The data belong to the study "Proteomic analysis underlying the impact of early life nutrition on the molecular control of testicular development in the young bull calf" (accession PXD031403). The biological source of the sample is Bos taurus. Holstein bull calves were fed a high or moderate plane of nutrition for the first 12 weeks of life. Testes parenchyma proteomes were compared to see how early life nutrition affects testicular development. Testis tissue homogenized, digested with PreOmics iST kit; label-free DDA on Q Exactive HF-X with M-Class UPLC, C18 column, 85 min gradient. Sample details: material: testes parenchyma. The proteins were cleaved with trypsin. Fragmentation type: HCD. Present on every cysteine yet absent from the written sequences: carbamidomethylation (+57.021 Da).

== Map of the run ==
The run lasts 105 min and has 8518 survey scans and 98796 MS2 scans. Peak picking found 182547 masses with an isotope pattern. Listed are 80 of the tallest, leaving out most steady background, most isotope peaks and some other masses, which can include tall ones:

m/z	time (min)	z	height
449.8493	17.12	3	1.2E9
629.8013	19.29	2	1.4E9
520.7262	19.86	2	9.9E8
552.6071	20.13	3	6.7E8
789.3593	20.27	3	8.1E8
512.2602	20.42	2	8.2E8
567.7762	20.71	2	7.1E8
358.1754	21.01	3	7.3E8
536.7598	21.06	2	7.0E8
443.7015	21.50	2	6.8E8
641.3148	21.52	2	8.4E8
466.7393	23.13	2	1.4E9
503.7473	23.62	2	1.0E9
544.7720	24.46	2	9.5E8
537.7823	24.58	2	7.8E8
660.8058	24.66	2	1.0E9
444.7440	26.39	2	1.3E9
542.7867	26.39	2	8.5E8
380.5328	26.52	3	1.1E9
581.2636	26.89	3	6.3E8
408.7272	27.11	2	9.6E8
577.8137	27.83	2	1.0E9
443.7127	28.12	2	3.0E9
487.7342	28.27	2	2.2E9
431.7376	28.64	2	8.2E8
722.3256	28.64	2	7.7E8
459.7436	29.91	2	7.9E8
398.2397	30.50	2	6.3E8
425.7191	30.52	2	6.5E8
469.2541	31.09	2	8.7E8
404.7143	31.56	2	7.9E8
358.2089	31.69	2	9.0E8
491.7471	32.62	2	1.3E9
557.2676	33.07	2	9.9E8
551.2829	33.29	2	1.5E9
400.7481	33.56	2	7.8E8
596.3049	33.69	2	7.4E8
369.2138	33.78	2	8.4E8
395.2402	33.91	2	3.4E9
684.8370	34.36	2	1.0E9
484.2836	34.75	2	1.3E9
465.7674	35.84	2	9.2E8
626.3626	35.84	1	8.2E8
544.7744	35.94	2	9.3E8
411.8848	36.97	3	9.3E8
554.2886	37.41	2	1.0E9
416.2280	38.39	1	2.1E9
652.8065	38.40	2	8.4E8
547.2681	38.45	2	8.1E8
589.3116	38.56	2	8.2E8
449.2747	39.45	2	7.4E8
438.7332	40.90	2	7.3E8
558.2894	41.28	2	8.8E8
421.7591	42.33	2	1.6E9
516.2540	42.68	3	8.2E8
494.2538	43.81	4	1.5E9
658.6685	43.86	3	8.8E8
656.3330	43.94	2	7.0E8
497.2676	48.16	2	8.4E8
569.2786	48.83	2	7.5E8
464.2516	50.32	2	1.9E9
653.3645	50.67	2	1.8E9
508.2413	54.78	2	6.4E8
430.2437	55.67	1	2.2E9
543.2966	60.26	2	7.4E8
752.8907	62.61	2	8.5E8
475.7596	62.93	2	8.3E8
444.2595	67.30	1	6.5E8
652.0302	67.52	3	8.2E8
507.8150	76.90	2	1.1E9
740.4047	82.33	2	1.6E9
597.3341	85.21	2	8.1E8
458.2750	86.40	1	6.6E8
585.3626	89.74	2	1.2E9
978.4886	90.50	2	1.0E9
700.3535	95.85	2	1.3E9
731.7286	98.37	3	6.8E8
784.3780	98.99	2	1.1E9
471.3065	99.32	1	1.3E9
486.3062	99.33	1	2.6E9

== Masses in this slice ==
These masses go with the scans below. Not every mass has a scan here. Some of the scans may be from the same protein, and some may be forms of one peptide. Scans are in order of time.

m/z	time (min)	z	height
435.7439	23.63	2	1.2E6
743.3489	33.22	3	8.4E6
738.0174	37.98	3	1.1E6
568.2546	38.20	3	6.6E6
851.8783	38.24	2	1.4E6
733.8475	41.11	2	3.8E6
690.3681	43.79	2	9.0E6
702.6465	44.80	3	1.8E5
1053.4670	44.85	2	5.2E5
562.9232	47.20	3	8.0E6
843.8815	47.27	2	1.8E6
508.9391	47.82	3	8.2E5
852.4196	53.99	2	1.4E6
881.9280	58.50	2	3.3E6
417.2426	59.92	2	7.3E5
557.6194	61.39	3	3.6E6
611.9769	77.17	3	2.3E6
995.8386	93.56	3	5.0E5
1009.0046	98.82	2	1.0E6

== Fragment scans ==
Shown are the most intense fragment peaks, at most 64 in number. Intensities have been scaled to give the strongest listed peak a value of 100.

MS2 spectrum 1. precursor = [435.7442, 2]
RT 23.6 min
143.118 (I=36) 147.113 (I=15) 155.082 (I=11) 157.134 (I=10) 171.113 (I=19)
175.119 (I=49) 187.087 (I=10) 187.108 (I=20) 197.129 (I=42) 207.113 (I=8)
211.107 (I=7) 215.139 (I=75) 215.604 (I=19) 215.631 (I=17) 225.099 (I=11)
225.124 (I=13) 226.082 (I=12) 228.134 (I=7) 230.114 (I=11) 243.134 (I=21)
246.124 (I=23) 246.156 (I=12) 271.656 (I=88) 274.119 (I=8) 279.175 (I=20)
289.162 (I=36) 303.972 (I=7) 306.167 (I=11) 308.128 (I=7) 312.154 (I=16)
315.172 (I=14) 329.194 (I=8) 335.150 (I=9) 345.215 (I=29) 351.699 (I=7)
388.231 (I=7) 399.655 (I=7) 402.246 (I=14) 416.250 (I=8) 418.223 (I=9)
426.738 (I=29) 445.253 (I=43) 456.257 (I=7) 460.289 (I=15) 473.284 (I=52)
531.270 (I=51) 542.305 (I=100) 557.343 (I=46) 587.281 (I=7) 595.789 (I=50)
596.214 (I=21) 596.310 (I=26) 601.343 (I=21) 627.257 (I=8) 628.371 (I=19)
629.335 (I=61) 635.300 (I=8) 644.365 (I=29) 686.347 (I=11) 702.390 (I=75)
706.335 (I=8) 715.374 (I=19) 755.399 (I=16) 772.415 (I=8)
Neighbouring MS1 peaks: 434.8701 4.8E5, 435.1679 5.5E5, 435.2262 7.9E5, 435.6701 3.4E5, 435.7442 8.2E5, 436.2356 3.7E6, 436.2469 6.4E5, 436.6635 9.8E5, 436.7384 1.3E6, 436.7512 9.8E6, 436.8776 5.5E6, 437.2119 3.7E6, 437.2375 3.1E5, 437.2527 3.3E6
Proposed peptide: QNAPTLAR, fairly high
From: COMM domain-containing protein 7 (COMMD7, Q3MHX1)
Ion assignments: {"175.119": "y1 +R", "246.156": "y2 +A", "460.289": "y4 +TL", "557.343": "y5 +P", "279.175": "y5²⁺", "225.099": "b2-H2O", "226.082": "b2-NH3", "426.738": "p-H2O²⁺"}

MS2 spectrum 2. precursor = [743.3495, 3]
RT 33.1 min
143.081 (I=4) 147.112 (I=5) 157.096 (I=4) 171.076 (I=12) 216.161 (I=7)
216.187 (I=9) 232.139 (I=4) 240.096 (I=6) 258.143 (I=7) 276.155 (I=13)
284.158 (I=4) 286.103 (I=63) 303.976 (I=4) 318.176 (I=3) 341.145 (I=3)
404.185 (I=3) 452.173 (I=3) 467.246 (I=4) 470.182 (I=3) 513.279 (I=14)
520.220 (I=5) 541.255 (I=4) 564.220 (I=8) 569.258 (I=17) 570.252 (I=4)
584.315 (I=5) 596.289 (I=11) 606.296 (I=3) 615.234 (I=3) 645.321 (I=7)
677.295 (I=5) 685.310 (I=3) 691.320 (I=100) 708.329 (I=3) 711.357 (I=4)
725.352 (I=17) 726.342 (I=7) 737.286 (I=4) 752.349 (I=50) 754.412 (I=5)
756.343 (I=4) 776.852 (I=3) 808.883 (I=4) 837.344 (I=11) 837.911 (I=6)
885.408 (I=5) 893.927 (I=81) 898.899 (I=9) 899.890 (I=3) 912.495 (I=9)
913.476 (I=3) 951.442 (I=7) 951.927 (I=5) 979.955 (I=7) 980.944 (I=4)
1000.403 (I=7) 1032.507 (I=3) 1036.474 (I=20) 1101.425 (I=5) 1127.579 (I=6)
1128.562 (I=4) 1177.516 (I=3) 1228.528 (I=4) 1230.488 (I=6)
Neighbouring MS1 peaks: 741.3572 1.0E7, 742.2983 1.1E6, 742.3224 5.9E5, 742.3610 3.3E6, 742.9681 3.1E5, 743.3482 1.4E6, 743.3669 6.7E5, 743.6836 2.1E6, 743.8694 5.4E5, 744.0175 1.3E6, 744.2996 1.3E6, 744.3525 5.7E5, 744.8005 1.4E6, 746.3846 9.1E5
Proposed peptide: GVP[Oxidation]GDP[Oxidation]GLP[Oxidation]GRP[Oxidation]GTTIGDEDEK, low
From: Collagen type IV alpha 2 chain (COL4A2, F1N7Q7), if the peptide is right
Ion assignments: {"147.112": "y1 +K", "276.155": "y2 +E", "520.220": "y4 +ED", "1177.516": "y11", "752.349": "y14²⁺ +P[Oxidation]GR", "808.883": "y15²⁺ +L", "893.927": "y17²⁺ +P[Oxidation]G", "951.442": "y18²⁺ +D", "979.955": "y19²⁺ +G", "1036.474": "y20²⁺ +P[Oxidation]", "691.320": "y20³⁺", "157.096": "b2 +GV", "725.352": "b8", "258.143": "y2-H2O", "885.408": "y17-NH3²⁺", "284.158": "int(P[Oxidation]GL)", "286.103": "int(P[Oxidation]GD)", "569.258": "int(P[Oxidation]GDP[Oxidation]GL)"}

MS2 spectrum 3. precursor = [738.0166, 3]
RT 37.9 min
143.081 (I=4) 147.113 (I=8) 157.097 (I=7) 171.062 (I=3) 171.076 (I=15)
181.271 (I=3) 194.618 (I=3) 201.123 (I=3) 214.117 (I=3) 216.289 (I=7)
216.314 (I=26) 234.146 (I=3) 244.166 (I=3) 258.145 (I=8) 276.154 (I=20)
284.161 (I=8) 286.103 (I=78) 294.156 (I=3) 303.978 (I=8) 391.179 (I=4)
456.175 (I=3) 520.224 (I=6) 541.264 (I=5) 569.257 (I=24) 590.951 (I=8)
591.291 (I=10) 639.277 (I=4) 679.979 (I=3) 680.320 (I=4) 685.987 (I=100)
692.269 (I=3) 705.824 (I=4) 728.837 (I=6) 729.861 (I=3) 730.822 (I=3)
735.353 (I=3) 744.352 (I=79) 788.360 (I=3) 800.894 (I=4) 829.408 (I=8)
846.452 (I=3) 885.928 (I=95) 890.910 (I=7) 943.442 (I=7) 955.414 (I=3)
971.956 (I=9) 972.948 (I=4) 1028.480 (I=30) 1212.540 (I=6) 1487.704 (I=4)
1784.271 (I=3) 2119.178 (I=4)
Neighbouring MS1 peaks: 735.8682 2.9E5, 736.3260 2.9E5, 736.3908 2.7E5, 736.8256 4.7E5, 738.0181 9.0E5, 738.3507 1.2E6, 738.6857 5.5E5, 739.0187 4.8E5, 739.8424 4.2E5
Proposed peptide: GVP[Oxidation]GDP[Oxidation]GLPGRP[Oxidation]GTTIGDEDEK, very low; alternatively GVP[Oxidation]GDP[Oxidation]GLP[Oxidation]GRPGTTIGDEDEK, very low
Same sequence; the site is what is uncertain.
From: Collagen type IV alpha 2 chain (COL4A2, F1N7Q7), if the peptide is right
Ion assignments for the leading candidate: {"147.113": "y1 +K", "276.154": "y2 +E", "391.179": "y3 +D", "520.224": "y4 +E", "692.269": "y6 +GD", "1487.704": "y14", "744.352": "y14²⁺", "800.894": "y15²⁺ +L", "829.408": "y16²⁺ +G", "885.928": "y17²⁺ +P[Oxidation]", "943.442": "y18²⁺ +D", "971.956": "y19²⁺ +G", "1028.480": "y20²⁺ +P[Oxidation]", "685.987": "y20³⁺", "157.097": "b2 +GV", "258.145": "y2-H2O", "735.353": "y14-H2O²⁺", "143.081": "int(P[Oxidation]G-CO)", "171.076": "int(P[Oxidation]G)", "284.161": "int(P[Oxidation]GL)", "286.103": "int(P[Oxidation]GD)", "456.175": "int(P[Oxidation]GDP[Oxidation]G)", "569.257": "int(P[Oxidation]GDP[Oxidation]GL)"}

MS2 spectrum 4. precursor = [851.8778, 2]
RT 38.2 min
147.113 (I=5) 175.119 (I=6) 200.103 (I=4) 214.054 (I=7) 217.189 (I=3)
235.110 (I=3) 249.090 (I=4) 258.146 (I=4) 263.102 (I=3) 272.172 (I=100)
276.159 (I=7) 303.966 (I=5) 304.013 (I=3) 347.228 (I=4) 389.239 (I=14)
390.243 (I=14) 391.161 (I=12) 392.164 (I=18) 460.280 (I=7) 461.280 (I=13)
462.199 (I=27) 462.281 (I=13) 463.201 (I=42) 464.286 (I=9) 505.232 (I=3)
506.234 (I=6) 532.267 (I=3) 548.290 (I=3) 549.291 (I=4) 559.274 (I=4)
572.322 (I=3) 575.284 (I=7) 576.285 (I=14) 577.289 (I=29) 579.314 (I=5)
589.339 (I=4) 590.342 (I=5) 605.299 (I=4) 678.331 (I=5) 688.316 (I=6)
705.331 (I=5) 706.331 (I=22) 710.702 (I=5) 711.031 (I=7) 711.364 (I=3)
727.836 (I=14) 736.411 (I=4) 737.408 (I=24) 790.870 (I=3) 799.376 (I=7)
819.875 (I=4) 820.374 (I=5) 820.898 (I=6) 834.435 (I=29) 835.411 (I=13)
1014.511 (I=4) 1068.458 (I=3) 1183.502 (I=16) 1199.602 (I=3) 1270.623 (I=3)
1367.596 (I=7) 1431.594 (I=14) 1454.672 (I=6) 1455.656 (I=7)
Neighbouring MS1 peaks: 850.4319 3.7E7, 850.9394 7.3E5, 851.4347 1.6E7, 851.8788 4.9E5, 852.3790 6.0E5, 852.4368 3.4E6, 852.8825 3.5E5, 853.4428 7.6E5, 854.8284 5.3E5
Proposed peptide: TM[Oxidation]PGGNDHEIFTDPR, fairly high
From: Phosphomannomutase 2 (PMM2, Q3SZJ9)
Ion assignments: {"175.119": "y1 +R", "272.172": "y2 +P", "1014.511": "y8", "1454.672": "y13", "727.836": "y13²⁺", "249.090": "b2 +TM[Oxidation]", "1068.458": "b10", "1431.594": "b13 +FTD", "1367.596": "b13-CH4SO", "819.875": "p-CH4SO²⁺", "820.374": "p-CH4SO²⁺ 13C"}

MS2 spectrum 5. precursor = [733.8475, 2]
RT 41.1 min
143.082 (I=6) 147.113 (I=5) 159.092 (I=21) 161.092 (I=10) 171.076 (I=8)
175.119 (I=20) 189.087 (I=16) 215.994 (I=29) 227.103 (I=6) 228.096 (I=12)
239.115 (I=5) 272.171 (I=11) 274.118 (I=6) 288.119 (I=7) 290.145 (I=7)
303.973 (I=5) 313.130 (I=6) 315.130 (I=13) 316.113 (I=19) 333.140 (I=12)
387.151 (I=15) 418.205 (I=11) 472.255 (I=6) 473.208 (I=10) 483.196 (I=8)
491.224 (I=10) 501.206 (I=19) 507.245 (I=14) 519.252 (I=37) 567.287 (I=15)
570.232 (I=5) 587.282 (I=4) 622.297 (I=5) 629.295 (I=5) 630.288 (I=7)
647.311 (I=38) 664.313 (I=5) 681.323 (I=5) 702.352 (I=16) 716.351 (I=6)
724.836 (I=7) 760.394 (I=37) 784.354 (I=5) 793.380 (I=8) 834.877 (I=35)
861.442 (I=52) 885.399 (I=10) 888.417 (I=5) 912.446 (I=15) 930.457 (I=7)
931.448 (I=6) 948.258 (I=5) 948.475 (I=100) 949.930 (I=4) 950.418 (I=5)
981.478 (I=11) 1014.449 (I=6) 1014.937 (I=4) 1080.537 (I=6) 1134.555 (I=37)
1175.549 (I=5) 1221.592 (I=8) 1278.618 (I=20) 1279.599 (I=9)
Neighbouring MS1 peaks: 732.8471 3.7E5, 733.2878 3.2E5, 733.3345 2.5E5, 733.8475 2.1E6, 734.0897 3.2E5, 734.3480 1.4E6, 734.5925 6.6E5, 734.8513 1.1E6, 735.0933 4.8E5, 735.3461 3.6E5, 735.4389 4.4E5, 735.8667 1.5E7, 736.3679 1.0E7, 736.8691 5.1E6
Proposed peptide: STGSWSTLQTQDR, high
From: Complement factor B (CFB, P81187)
Ion assignments: {"175.119": "y1 +R", "290.145": "y2 +D", "418.205": "y3 +Q", "519.252": "y4 +T", "647.311": "y5 +Q", "760.394": "y6 +L", "861.442": "y7 +T", "948.475": "y8 +S", "1134.555": "y9 +W", "1221.592": "y10 +S", "1278.618": "y11 +G", "189.087": "b2 +ST", "333.140": "b4 +GS", "629.295": "y5-H2O", "630.288": "y5-NH3", "930.457": "y8-H2O", "931.448": "y8-NH3", "681.323": "y12-H2O²⁺", "171.076": "b2-H2O", "228.096": "b3-H2O", "315.130": "b4-H2O", "501.206": "b5-H2O", "161.092": "a2", "724.836": "p-H2O²⁺", "274.118": "int(SW)", "159.092": "imm(W)"}

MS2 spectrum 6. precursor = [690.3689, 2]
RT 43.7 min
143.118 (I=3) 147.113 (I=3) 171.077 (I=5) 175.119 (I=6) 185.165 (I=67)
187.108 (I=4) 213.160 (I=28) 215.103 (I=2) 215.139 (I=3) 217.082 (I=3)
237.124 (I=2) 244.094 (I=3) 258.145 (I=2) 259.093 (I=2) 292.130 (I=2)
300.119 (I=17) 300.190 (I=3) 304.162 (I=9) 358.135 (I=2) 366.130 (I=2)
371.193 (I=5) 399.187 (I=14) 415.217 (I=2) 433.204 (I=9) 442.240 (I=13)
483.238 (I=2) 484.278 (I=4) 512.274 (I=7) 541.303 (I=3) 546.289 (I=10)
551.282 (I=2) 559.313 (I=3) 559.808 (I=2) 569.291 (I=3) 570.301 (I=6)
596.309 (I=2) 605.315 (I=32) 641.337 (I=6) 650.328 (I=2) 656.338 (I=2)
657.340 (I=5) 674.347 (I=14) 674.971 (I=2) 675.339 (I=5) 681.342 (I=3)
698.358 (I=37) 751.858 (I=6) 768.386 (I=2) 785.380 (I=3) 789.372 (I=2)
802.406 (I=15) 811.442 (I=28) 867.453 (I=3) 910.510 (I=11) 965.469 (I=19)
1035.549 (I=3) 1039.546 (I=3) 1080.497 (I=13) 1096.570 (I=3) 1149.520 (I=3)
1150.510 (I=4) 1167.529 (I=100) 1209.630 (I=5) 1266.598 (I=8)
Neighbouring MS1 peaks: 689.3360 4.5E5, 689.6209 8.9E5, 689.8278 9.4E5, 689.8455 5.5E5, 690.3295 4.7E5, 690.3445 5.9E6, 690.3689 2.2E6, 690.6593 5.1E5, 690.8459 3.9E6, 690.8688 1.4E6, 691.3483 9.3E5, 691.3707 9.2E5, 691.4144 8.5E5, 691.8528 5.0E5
Proposed peptide: GLP[Oxidation]GEVLGAQP[Oxidation]GPR, medium; alternatively GLP[Oxidation]GEVLGAQPGP[Oxidation]R, very low
Same sequence; the site is what is uncertain.
From: Collagen type IV alpha 2 chain (COL4A2, F1N7Q7), if the peptide is right
Ion assignments for the leading candidate: {"175.119": "y1 +R", "442.240": "y4 +P[Oxidation]GP", "570.301": "y5 +Q", "641.337": "y6 +A", "698.358": "y7 +G", "811.442": "y8 +L", "910.510": "y9 +V", "1039.546": "y10 +E", "1096.570": "y11 +G", "1209.630": "y12 +P[Oxidation]", "605.315": "y12²⁺", "569.291": "b6", "596.309": "y12-H2O²⁺", "551.282": "b6-H2O", "143.118": "a2", "300.119": "int(P[Oxidation]GE)", "399.187": "int(P[Oxidation]GEV)", "512.274": "int(P[Oxidation]GEVL)"}

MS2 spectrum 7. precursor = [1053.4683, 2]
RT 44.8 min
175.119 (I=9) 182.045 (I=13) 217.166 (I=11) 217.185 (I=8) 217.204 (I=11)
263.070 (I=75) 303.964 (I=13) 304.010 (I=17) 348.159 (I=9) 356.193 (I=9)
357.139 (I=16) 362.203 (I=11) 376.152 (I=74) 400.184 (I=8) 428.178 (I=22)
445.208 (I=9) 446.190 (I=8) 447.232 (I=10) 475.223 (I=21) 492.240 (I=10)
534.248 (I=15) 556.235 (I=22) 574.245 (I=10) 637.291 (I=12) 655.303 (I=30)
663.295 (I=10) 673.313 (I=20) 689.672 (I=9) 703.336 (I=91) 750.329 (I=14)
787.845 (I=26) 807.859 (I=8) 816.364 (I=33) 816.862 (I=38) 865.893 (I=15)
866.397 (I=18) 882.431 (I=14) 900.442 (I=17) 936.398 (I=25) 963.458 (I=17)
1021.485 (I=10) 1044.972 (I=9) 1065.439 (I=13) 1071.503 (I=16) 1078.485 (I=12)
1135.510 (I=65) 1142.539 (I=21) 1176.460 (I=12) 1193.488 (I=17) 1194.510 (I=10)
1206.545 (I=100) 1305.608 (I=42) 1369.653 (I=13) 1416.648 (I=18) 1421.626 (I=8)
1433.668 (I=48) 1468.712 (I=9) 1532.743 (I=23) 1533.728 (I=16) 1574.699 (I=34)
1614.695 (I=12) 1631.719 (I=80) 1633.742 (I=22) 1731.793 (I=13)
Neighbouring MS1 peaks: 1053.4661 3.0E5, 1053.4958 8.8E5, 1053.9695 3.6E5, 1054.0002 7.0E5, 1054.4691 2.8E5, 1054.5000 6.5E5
Proposed peptide: DM[Oxidation]IVGPGNLQEGESEGDSQK, high
From: Factor XIIa inhibitor (P50448)
Ion assignments: {"362.203": "y3 +SQK", "534.248": "y5 +GD", "663.295": "y6 +E", "750.329": "y7 +S", "936.398": "y9 +GE", "1065.439": "y10 +E", "1193.488": "y11 +Q", "1574.699": "y15", "787.845": "y15²⁺", "1631.719": "y16 +G", "816.364": "y16²⁺", "865.893": "y17²⁺ +V", "263.070": "b2 +DM[Oxidation]", "376.152": "b3 +I", "475.223": "b4 +V", "1176.460": "y11-NH3", "1614.695": "y16-NH3", "807.859": "y16-NH3²⁺", "348.159": "a3", "1044.972": "p-NH3²⁺", "356.193": "int(NLQ)", "816.862": "y16²⁺ 13C", "866.397": "y17²⁺ 13C"}

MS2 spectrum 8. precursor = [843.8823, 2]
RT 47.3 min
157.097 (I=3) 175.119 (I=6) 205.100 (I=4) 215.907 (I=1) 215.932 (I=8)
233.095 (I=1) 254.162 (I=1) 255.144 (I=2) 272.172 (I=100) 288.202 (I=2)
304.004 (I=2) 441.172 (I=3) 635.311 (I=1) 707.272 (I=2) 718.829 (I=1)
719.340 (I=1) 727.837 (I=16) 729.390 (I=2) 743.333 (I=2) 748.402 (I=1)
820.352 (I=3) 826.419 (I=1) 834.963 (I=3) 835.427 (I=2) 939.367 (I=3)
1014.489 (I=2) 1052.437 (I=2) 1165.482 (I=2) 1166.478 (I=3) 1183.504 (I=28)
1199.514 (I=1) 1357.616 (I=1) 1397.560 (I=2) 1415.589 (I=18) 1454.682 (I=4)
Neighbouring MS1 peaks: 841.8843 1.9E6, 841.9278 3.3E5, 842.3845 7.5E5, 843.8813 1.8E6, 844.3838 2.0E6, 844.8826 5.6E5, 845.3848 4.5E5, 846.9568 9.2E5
Compared with scan 4, this peptide measures about 15.99 Da lighter. Recurring here: scan 4's y1, y2, y8, y13 and y13²⁺. Moved by the same mass: scan 4's b2 to 233.095, b13 to 1415.589.
Proposed peptide: TMPGGNDHEIFTDPR, high
From: Phosphomannomutase 2 (PMM2, Q3SZJ9)
Ion assignments: {"175.119": "y1 +R", "272.172": "y2 +P", "635.311": "y5 +FTD", "748.402": "y6 +I", "1014.489": "y8 +HE", "1357.616": "y12", "1454.682": "y13 +P", "727.837": "y13²⁺", "233.095": "b2 +TM", "939.367": "b9", "1052.437": "b10 +I", "1199.514": "b11 +F", "1415.589": "b13 +TD", "254.162": "y2-H2O", "255.144": "y2-NH3", "718.829": "y13-H2O²⁺", "1397.560": "b13-H2O", "205.100": "a2", "441.172": "int(PGGND)"}

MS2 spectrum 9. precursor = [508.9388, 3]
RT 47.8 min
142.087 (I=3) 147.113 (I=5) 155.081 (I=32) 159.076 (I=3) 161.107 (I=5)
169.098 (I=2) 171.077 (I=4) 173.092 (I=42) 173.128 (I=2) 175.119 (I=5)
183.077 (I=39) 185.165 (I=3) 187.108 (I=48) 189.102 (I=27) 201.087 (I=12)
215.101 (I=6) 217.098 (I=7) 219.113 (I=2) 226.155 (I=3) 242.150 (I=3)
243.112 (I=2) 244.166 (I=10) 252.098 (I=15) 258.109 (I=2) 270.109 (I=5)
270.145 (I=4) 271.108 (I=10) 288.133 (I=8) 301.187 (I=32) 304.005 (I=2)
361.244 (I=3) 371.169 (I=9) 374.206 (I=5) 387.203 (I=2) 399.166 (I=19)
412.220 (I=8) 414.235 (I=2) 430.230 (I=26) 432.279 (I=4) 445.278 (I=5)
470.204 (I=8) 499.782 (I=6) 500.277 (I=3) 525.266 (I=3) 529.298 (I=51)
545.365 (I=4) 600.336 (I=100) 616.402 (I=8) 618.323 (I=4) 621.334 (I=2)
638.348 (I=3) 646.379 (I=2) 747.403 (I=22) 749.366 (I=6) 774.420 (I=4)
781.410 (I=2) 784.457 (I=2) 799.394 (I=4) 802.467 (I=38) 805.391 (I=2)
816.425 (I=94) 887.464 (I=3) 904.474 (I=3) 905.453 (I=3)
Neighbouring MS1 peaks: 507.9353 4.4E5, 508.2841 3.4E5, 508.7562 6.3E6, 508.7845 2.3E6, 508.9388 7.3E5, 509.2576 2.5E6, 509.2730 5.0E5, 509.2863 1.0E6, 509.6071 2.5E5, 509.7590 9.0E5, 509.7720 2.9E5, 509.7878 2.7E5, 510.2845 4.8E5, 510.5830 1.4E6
Proposed peptide: HIQELSGDSIGQIK, low
From: Uroporphyrinogen III synthase (UROS, A0A3Q1LK40), if the peptide is right
Ion assignments: {"147.113": "y1 +K", "445.278": "y4 +GQI", "904.474": "y9", "621.334": "b5", "887.464": "y9-NH3", "500.277": "y10-H2O²⁺"}

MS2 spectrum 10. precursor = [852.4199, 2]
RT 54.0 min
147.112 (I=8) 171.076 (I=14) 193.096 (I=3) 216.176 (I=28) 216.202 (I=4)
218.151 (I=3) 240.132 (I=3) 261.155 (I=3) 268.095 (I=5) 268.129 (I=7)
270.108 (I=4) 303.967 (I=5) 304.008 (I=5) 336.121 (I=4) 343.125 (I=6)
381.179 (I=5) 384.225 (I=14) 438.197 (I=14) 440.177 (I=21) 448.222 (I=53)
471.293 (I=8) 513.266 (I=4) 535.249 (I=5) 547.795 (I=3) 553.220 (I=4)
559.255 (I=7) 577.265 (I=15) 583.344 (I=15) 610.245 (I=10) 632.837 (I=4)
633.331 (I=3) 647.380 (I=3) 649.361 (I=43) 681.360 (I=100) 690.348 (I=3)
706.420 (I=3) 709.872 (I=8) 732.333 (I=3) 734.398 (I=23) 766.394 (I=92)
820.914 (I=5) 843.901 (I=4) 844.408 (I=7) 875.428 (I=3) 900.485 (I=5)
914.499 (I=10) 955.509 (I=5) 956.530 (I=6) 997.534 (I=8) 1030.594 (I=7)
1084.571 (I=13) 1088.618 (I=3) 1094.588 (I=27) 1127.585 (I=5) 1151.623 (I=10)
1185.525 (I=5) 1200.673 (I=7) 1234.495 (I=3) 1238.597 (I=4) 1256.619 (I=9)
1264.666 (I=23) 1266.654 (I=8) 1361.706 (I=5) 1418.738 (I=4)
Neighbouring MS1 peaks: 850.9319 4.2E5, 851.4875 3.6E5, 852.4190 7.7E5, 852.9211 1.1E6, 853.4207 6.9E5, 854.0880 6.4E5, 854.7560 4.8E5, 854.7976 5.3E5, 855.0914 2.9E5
Proposed peptide: GDP[Oxidation]GPP[Oxidation]GPPPLIEP[Oxidation]GMK, medium; alternatively GDP[Oxidation]GPP[Oxidation]GPPPLIEPGM[Oxidation]K, very low
Same sequence; the site is what is uncertain.
From: Collagen type IV alpha 2 chain (COL4A2, F1N7Q7)
Ion assignments for the leading candidate: {"147.112": "y1 +K", "448.222": "y4 +P[Oxidation]GM", "577.265": "y5 +E", "690.348": "y6 +I", "900.485": "y8 +PL", "997.534": "y9 +P", "1094.588": "y10 +P", "547.795": "y10²⁺", "1151.623": "y11 +G", "1264.666": "y12 +P[Oxidation]", "632.837": "y12²⁺", "1361.706": "y13 +P", "681.360": "y13²⁺", "1418.738": "y14 +G", "709.872": "y14²⁺", "766.394": "y15²⁺ +P[Oxidation]", "343.125": "b4", "440.177": "b5 +P", "553.220": "b6 +P[Oxidation]", "610.245": "b7 +G", "1127.585": "b12", "1256.619": "b13 +E", "559.255": "y5-H2O", "268.095": "b3-H2O", "1238.597": "b13-H2O", "843.901": "p-NH3²⁺", "171.076": "int(P[Oxidation]G)", "268.129": "int(P[Oxidation]GP)", "381.179": "int(P[Oxidation]GPP[Oxidation])", "438.197": "int(P[Oxidation]GPP[Oxidation]G)", "535.249": "int(P[Oxidation]GPP[Oxidation]GP)", "647.380": "int(PPPLIE)", "844.408": "p-NH3²⁺ 13C"}

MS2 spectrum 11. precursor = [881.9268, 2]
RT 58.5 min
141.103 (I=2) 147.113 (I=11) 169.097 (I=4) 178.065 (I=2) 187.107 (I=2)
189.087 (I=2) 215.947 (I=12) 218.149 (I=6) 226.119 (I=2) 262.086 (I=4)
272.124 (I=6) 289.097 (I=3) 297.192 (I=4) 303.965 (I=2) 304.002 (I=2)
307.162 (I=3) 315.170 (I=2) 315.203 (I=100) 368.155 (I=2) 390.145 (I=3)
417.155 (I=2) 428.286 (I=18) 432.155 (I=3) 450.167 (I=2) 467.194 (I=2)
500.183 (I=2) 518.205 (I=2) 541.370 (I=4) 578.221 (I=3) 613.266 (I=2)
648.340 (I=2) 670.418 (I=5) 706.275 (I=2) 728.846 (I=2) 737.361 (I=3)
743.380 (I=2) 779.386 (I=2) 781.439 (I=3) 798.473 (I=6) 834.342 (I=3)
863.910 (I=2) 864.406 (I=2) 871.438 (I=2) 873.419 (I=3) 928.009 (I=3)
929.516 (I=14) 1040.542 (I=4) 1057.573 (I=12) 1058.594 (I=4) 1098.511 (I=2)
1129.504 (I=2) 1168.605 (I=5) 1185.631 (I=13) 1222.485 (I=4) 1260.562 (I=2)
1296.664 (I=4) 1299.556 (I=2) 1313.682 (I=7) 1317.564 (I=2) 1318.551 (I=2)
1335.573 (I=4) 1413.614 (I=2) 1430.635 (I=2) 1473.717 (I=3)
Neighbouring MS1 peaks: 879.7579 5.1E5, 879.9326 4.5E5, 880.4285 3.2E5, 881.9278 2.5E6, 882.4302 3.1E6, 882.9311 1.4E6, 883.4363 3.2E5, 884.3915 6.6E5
Proposed peptide: STTCQQQMQELLPAK, high
From: Complement factor B (CFB, P81187)
Ion assignments: {"147.113": "y1 +K", "218.149": "y2 +A", "315.203": "y3 +P", "428.286": "y4 +L", "541.370": "y5 +L", "670.418": "y6 +E", "798.473": "y7 +Q", "929.516": "y8 +M", "1057.573": "y9 +Q", "1185.631": "y10 +Q", "1313.682": "y11 +Q", "1473.717": "y12 +C", "737.361": "y12²⁺", "189.087": "b2 +ST", "450.167": "b4 +TC", "578.221": "b5 +Q", "706.275": "b6 +Q", "834.342": "b7 +Q", "1222.485": "b10 +MQE", "1335.573": "b11 +L", "297.192": "y3-H2O", "781.439": "y7-NH3", "1040.542": "y9-NH3", "1168.605": "y10-NH3", "1296.664": "y11-NH3", "648.340": "y11-H2O²⁺", "728.846": "y12-NH3²⁺", "272.124": "b3-H2O", "432.155": "b4-H2O", "1317.564": "b11-H2O", "1318.551": "b11-NH3", "1430.635": "b12-H2O", "873.419": "p-NH3²⁺", "141.103": "int(PA-CO)", "169.097": "int(PA)", "262.086": "int(TC)", "289.097": "int(CQ)", "390.145": "int(TCQ)", "417.155": "int(CQQ)", "518.205": "int(TCQQ)"}

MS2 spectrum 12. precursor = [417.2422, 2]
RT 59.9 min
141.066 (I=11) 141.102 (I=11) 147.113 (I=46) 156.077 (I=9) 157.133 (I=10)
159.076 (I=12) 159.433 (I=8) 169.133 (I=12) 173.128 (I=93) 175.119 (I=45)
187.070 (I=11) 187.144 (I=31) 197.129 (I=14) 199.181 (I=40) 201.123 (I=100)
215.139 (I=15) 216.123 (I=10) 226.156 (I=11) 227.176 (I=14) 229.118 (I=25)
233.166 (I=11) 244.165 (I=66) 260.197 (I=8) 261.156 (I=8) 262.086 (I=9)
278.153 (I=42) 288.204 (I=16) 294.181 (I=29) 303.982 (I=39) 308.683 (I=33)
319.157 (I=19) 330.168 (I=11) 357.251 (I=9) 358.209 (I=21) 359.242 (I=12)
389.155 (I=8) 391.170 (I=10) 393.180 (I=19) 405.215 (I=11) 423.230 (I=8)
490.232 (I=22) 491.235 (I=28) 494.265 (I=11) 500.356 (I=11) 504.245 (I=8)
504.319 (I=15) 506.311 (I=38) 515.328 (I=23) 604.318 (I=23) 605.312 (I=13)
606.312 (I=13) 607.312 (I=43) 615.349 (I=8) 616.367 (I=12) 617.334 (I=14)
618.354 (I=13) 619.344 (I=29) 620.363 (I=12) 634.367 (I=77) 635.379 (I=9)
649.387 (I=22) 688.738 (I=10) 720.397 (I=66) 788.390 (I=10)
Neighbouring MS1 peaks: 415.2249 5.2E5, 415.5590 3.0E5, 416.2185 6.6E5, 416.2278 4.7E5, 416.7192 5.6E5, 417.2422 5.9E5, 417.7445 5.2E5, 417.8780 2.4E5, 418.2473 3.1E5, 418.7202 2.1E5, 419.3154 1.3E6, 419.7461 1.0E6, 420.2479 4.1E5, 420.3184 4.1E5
Proposed peptide: LTDFLPK, high
From: Ubiquitin carboxyl-terminal hydrolase 25 (USP25, A0AAA9S5V1)
Ion assignments: {"147.113": "y1 +K", "244.165": "y2 +P", "357.251": "y3 +L", "504.319": "y4 +F", "619.344": "y5 +D", "720.397": "y6 +T", "215.139": "b2 +LT", "330.168": "b3 +D", "226.156": "y2-H2O", "197.129": "b2-H2O", "187.144": "a2"}

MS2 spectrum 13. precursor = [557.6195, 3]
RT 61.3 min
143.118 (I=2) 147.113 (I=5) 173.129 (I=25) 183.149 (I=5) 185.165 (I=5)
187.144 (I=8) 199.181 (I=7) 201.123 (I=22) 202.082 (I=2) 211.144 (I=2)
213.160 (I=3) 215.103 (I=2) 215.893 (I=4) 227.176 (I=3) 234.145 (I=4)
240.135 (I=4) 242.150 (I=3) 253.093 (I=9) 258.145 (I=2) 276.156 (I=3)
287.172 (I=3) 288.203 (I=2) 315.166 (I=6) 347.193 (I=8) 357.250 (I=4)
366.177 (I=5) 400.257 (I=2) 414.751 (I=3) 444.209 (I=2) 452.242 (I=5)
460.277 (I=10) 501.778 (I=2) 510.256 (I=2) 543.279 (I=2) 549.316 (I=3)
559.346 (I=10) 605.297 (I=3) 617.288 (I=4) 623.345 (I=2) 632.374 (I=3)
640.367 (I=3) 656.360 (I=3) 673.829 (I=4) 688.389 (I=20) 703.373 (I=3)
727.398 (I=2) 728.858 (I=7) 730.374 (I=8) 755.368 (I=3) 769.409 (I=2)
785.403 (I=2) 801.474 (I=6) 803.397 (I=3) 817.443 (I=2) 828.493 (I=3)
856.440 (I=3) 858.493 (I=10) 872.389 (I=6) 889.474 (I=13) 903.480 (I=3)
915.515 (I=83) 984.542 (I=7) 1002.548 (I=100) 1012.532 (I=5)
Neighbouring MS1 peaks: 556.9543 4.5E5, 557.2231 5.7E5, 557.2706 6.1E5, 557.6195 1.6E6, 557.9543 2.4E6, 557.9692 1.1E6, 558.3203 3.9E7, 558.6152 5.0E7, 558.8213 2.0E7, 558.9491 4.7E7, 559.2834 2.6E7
Proposed peptide: TLDRPGDLGEMEPLK, fairly high
From: Catenin delta 1 (CTNND1, A0ABI0NUK1)
Ion assignments: {"147.113": "y1 +K", "357.250": "y3 +PL", "803.397": "y7", "728.858": "y13²⁺", "785.403": "y14²⁺ +L", "755.368": "b7", "187.144": "a2"}
Likely interfering peptide: ISGGLEVLAEK, 2+, precursor 558.32. Ions: b2 201.123, b3 258.145, y2 276.156, b4 315.166, y3 347.193, y4 460.277, y5 559.346, b7 656.360, y6 688.389, y7 801.474, y8 858.493, y9 915.515, y10 1002.548

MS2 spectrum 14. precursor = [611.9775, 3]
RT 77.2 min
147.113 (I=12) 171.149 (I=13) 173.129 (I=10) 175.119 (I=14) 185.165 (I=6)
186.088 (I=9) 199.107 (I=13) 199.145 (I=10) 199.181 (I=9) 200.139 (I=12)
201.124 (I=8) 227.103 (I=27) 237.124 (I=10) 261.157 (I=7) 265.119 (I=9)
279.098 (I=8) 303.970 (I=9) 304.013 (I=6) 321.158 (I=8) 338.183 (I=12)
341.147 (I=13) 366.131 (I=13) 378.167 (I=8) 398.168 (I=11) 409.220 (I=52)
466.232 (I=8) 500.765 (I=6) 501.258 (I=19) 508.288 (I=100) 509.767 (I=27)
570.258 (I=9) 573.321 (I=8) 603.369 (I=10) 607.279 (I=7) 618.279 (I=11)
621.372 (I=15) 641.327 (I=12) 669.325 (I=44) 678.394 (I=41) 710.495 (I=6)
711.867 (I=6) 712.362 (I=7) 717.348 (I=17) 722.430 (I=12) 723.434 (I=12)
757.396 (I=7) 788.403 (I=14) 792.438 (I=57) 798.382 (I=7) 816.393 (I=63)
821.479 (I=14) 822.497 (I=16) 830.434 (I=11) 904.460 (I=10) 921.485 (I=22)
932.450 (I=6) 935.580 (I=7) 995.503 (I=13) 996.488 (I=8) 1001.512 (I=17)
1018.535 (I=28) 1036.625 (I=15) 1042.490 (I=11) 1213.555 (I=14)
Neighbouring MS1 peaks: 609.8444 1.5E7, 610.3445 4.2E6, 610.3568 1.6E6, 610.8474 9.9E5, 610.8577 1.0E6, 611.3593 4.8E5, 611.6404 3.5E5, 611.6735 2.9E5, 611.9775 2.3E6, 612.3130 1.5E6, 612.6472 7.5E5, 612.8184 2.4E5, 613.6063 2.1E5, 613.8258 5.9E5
Proposed peptide: KYDYVFPENGLVAYR, high
From: Phosphomannomutase 2 (PMM2, Q3SZJ9)
Ion assignments: {"175.119": "y1 +R", "338.183": "y2 +Y", "409.220": "y3 +A", "508.288": "y4 +V", "621.372": "y5 +L", "678.394": "y6 +G", "792.438": "y7 +N", "921.485": "y8 +E", "1018.535": "y9 +P", "509.767": "y9²⁺", "570.258": "b4", "669.325": "b5 +V", "816.393": "b6 +F", "1042.490": "b8 +PE", "1213.555": "b10 +NG", "607.279": "b10²⁺", "321.158": "y2-NH3", "904.460": "y8-NH3", "1001.512": "y9-NH3", "500.765": "y9-H2O²⁺", "501.258": "y9-NH3²⁺", "798.382": "b6-H2O", "641.327": "a5", "788.403": "a6", "199.107": "int(PE-CO)", "227.103": "int(PE)", "279.098": "int(YD)", "341.147": "int(PEN)", "378.167": "int(DYV)", "398.168": "int(PENG)"}

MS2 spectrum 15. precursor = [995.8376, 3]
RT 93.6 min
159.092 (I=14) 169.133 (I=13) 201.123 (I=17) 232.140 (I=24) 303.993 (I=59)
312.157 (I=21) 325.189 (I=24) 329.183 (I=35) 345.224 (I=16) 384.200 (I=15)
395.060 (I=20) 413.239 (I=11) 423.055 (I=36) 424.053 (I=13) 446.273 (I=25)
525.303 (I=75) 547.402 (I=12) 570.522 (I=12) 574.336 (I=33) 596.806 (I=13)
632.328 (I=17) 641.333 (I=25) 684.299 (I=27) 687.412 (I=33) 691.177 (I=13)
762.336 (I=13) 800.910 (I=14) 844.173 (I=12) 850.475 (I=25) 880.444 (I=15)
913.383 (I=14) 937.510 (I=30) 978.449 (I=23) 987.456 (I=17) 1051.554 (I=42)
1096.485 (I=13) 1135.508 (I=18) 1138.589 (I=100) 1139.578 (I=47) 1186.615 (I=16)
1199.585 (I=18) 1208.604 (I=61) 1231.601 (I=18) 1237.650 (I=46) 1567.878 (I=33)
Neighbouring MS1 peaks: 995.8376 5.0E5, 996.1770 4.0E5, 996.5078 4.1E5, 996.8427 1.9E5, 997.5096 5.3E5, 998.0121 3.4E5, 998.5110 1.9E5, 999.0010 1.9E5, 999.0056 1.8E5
Proposed peptide: TVQPVPM[Oxidation]GPDGLPVDASAVSNSYIQTLGR, high
From: Catenin delta 1 (CTNND1, A0ABI0NUK1)
Ion assignments: {"232.140": "y2 +GR", "345.224": "y3 +L", "446.273": "y4 +T", "574.336": "y5 +Q", "687.412": "y6 +I", "850.475": "y7 +Y", "937.510": "y8 +S", "1051.554": "y9 +N", "1138.589": "y10 +S", "1237.650": "y11 +V", "201.123": "b2 +TV", "329.183": "b3 +Q", "525.303": "b5 +PV", "1208.604": "b12", "880.444": "y17-H2O²⁺", "312.157": "b3-NH3", "325.189": "int(VQP)"}

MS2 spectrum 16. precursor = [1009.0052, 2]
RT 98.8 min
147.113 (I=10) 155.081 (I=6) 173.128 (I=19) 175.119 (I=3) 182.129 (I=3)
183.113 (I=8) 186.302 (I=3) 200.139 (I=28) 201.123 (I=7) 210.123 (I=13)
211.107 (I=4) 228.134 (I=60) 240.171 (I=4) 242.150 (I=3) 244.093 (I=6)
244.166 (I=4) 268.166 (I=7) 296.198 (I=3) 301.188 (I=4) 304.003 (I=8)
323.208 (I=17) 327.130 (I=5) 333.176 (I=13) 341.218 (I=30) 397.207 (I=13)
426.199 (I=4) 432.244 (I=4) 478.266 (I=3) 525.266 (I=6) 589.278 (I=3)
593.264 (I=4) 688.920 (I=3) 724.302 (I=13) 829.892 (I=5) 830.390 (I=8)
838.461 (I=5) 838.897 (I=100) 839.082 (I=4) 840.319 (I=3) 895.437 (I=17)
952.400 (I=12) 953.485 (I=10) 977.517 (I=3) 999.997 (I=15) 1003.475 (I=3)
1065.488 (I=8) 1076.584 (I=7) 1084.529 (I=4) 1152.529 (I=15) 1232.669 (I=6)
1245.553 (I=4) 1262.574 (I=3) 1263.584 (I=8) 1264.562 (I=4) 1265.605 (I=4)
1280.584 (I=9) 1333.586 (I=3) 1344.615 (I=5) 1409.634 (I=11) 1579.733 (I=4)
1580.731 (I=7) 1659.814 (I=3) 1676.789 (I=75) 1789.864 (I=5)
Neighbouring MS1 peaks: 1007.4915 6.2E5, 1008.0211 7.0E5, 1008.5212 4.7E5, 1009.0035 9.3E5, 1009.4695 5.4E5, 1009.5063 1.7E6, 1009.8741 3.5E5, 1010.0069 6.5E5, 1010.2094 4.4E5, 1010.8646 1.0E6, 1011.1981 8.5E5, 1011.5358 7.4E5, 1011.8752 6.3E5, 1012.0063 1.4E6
Proposed peptide: unknown

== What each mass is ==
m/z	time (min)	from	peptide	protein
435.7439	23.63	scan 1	QNAPTLAR	COMMD7
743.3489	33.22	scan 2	GVP[Oxidation]GDP[Oxidation]GLP[Oxidation]GRP[Oxidation]GTTIGDEDEK (only a guess)	COL4A2, if the peptide is right
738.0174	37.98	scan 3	GVP[Oxidation]GDP[Oxidation]GLPGRP[Oxidation]GTTIGDEDEK (only a guess)	COL4A2, if the peptide is right
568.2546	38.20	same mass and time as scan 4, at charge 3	TM[Oxidation]PGGNDHEIFTDPR	PMM2
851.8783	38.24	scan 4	TM[Oxidation]PGGNDHEIFTDPR	PMM2
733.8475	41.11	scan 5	STGSWSTLQTQDR	CFB
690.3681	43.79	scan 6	GLP[Oxidation]GEVLGAQP[Oxidation]GPR (uncertain)	COL4A2, if the peptide is right
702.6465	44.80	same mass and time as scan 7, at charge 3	DM[Oxidation]IVGPGNLQEGESEGDSQK	Factor XIIa inhibitor (P50448)
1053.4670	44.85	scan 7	DM[Oxidation]IVGPGNLQEGESEGDSQK	Factor XIIa inhibitor (P50448)
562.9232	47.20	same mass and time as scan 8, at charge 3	TMPGGNDHEIFTDPR	PMM2
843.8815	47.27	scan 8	TMPGGNDHEIFTDPR	PMM2
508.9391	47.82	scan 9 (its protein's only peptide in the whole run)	HIQELSGDSIGQIK (uncertain)	UROS, if the peptide is right (rests on one peptide)
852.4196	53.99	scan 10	GDP[Oxidation]GPP[Oxidation]GPPPLIEP[Oxidation]GMK (site uncertain)	COL4A2
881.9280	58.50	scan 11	STTCQQQMQELLPAK	CFB
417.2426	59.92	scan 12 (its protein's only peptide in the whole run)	LTDFLPK	USP25 (rests on one peptide)
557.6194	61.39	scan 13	TLDRPGDLGEMEPLK	CTNND1
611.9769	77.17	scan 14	KYDYVFPENGLVAYR	PMM2
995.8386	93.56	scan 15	TVQPVPM[Oxidation]GPDGLPVDASAVSNSYIQTLGR	CTNND1
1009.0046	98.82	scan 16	no label	-

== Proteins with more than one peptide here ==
- Scans 4, 8 and 14: 2 peptides of Phosphomannomutase 2 (PMM2, Q3SZJ9). These scans cover residues 63-77 and 211-225 of its 246 residues.
- Scans 5 and 11: 2 peptides of Complement factor B (CFB, P81187). These scans cover residues 78-90 and 612-626 of its 761 residues.
- Scans 13 and 15: 2 peptides of Catenin delta 1 (CTNND1, A0ABI0NUK1). These scans cover residues 152-180 and 910-924 of its 983 residues.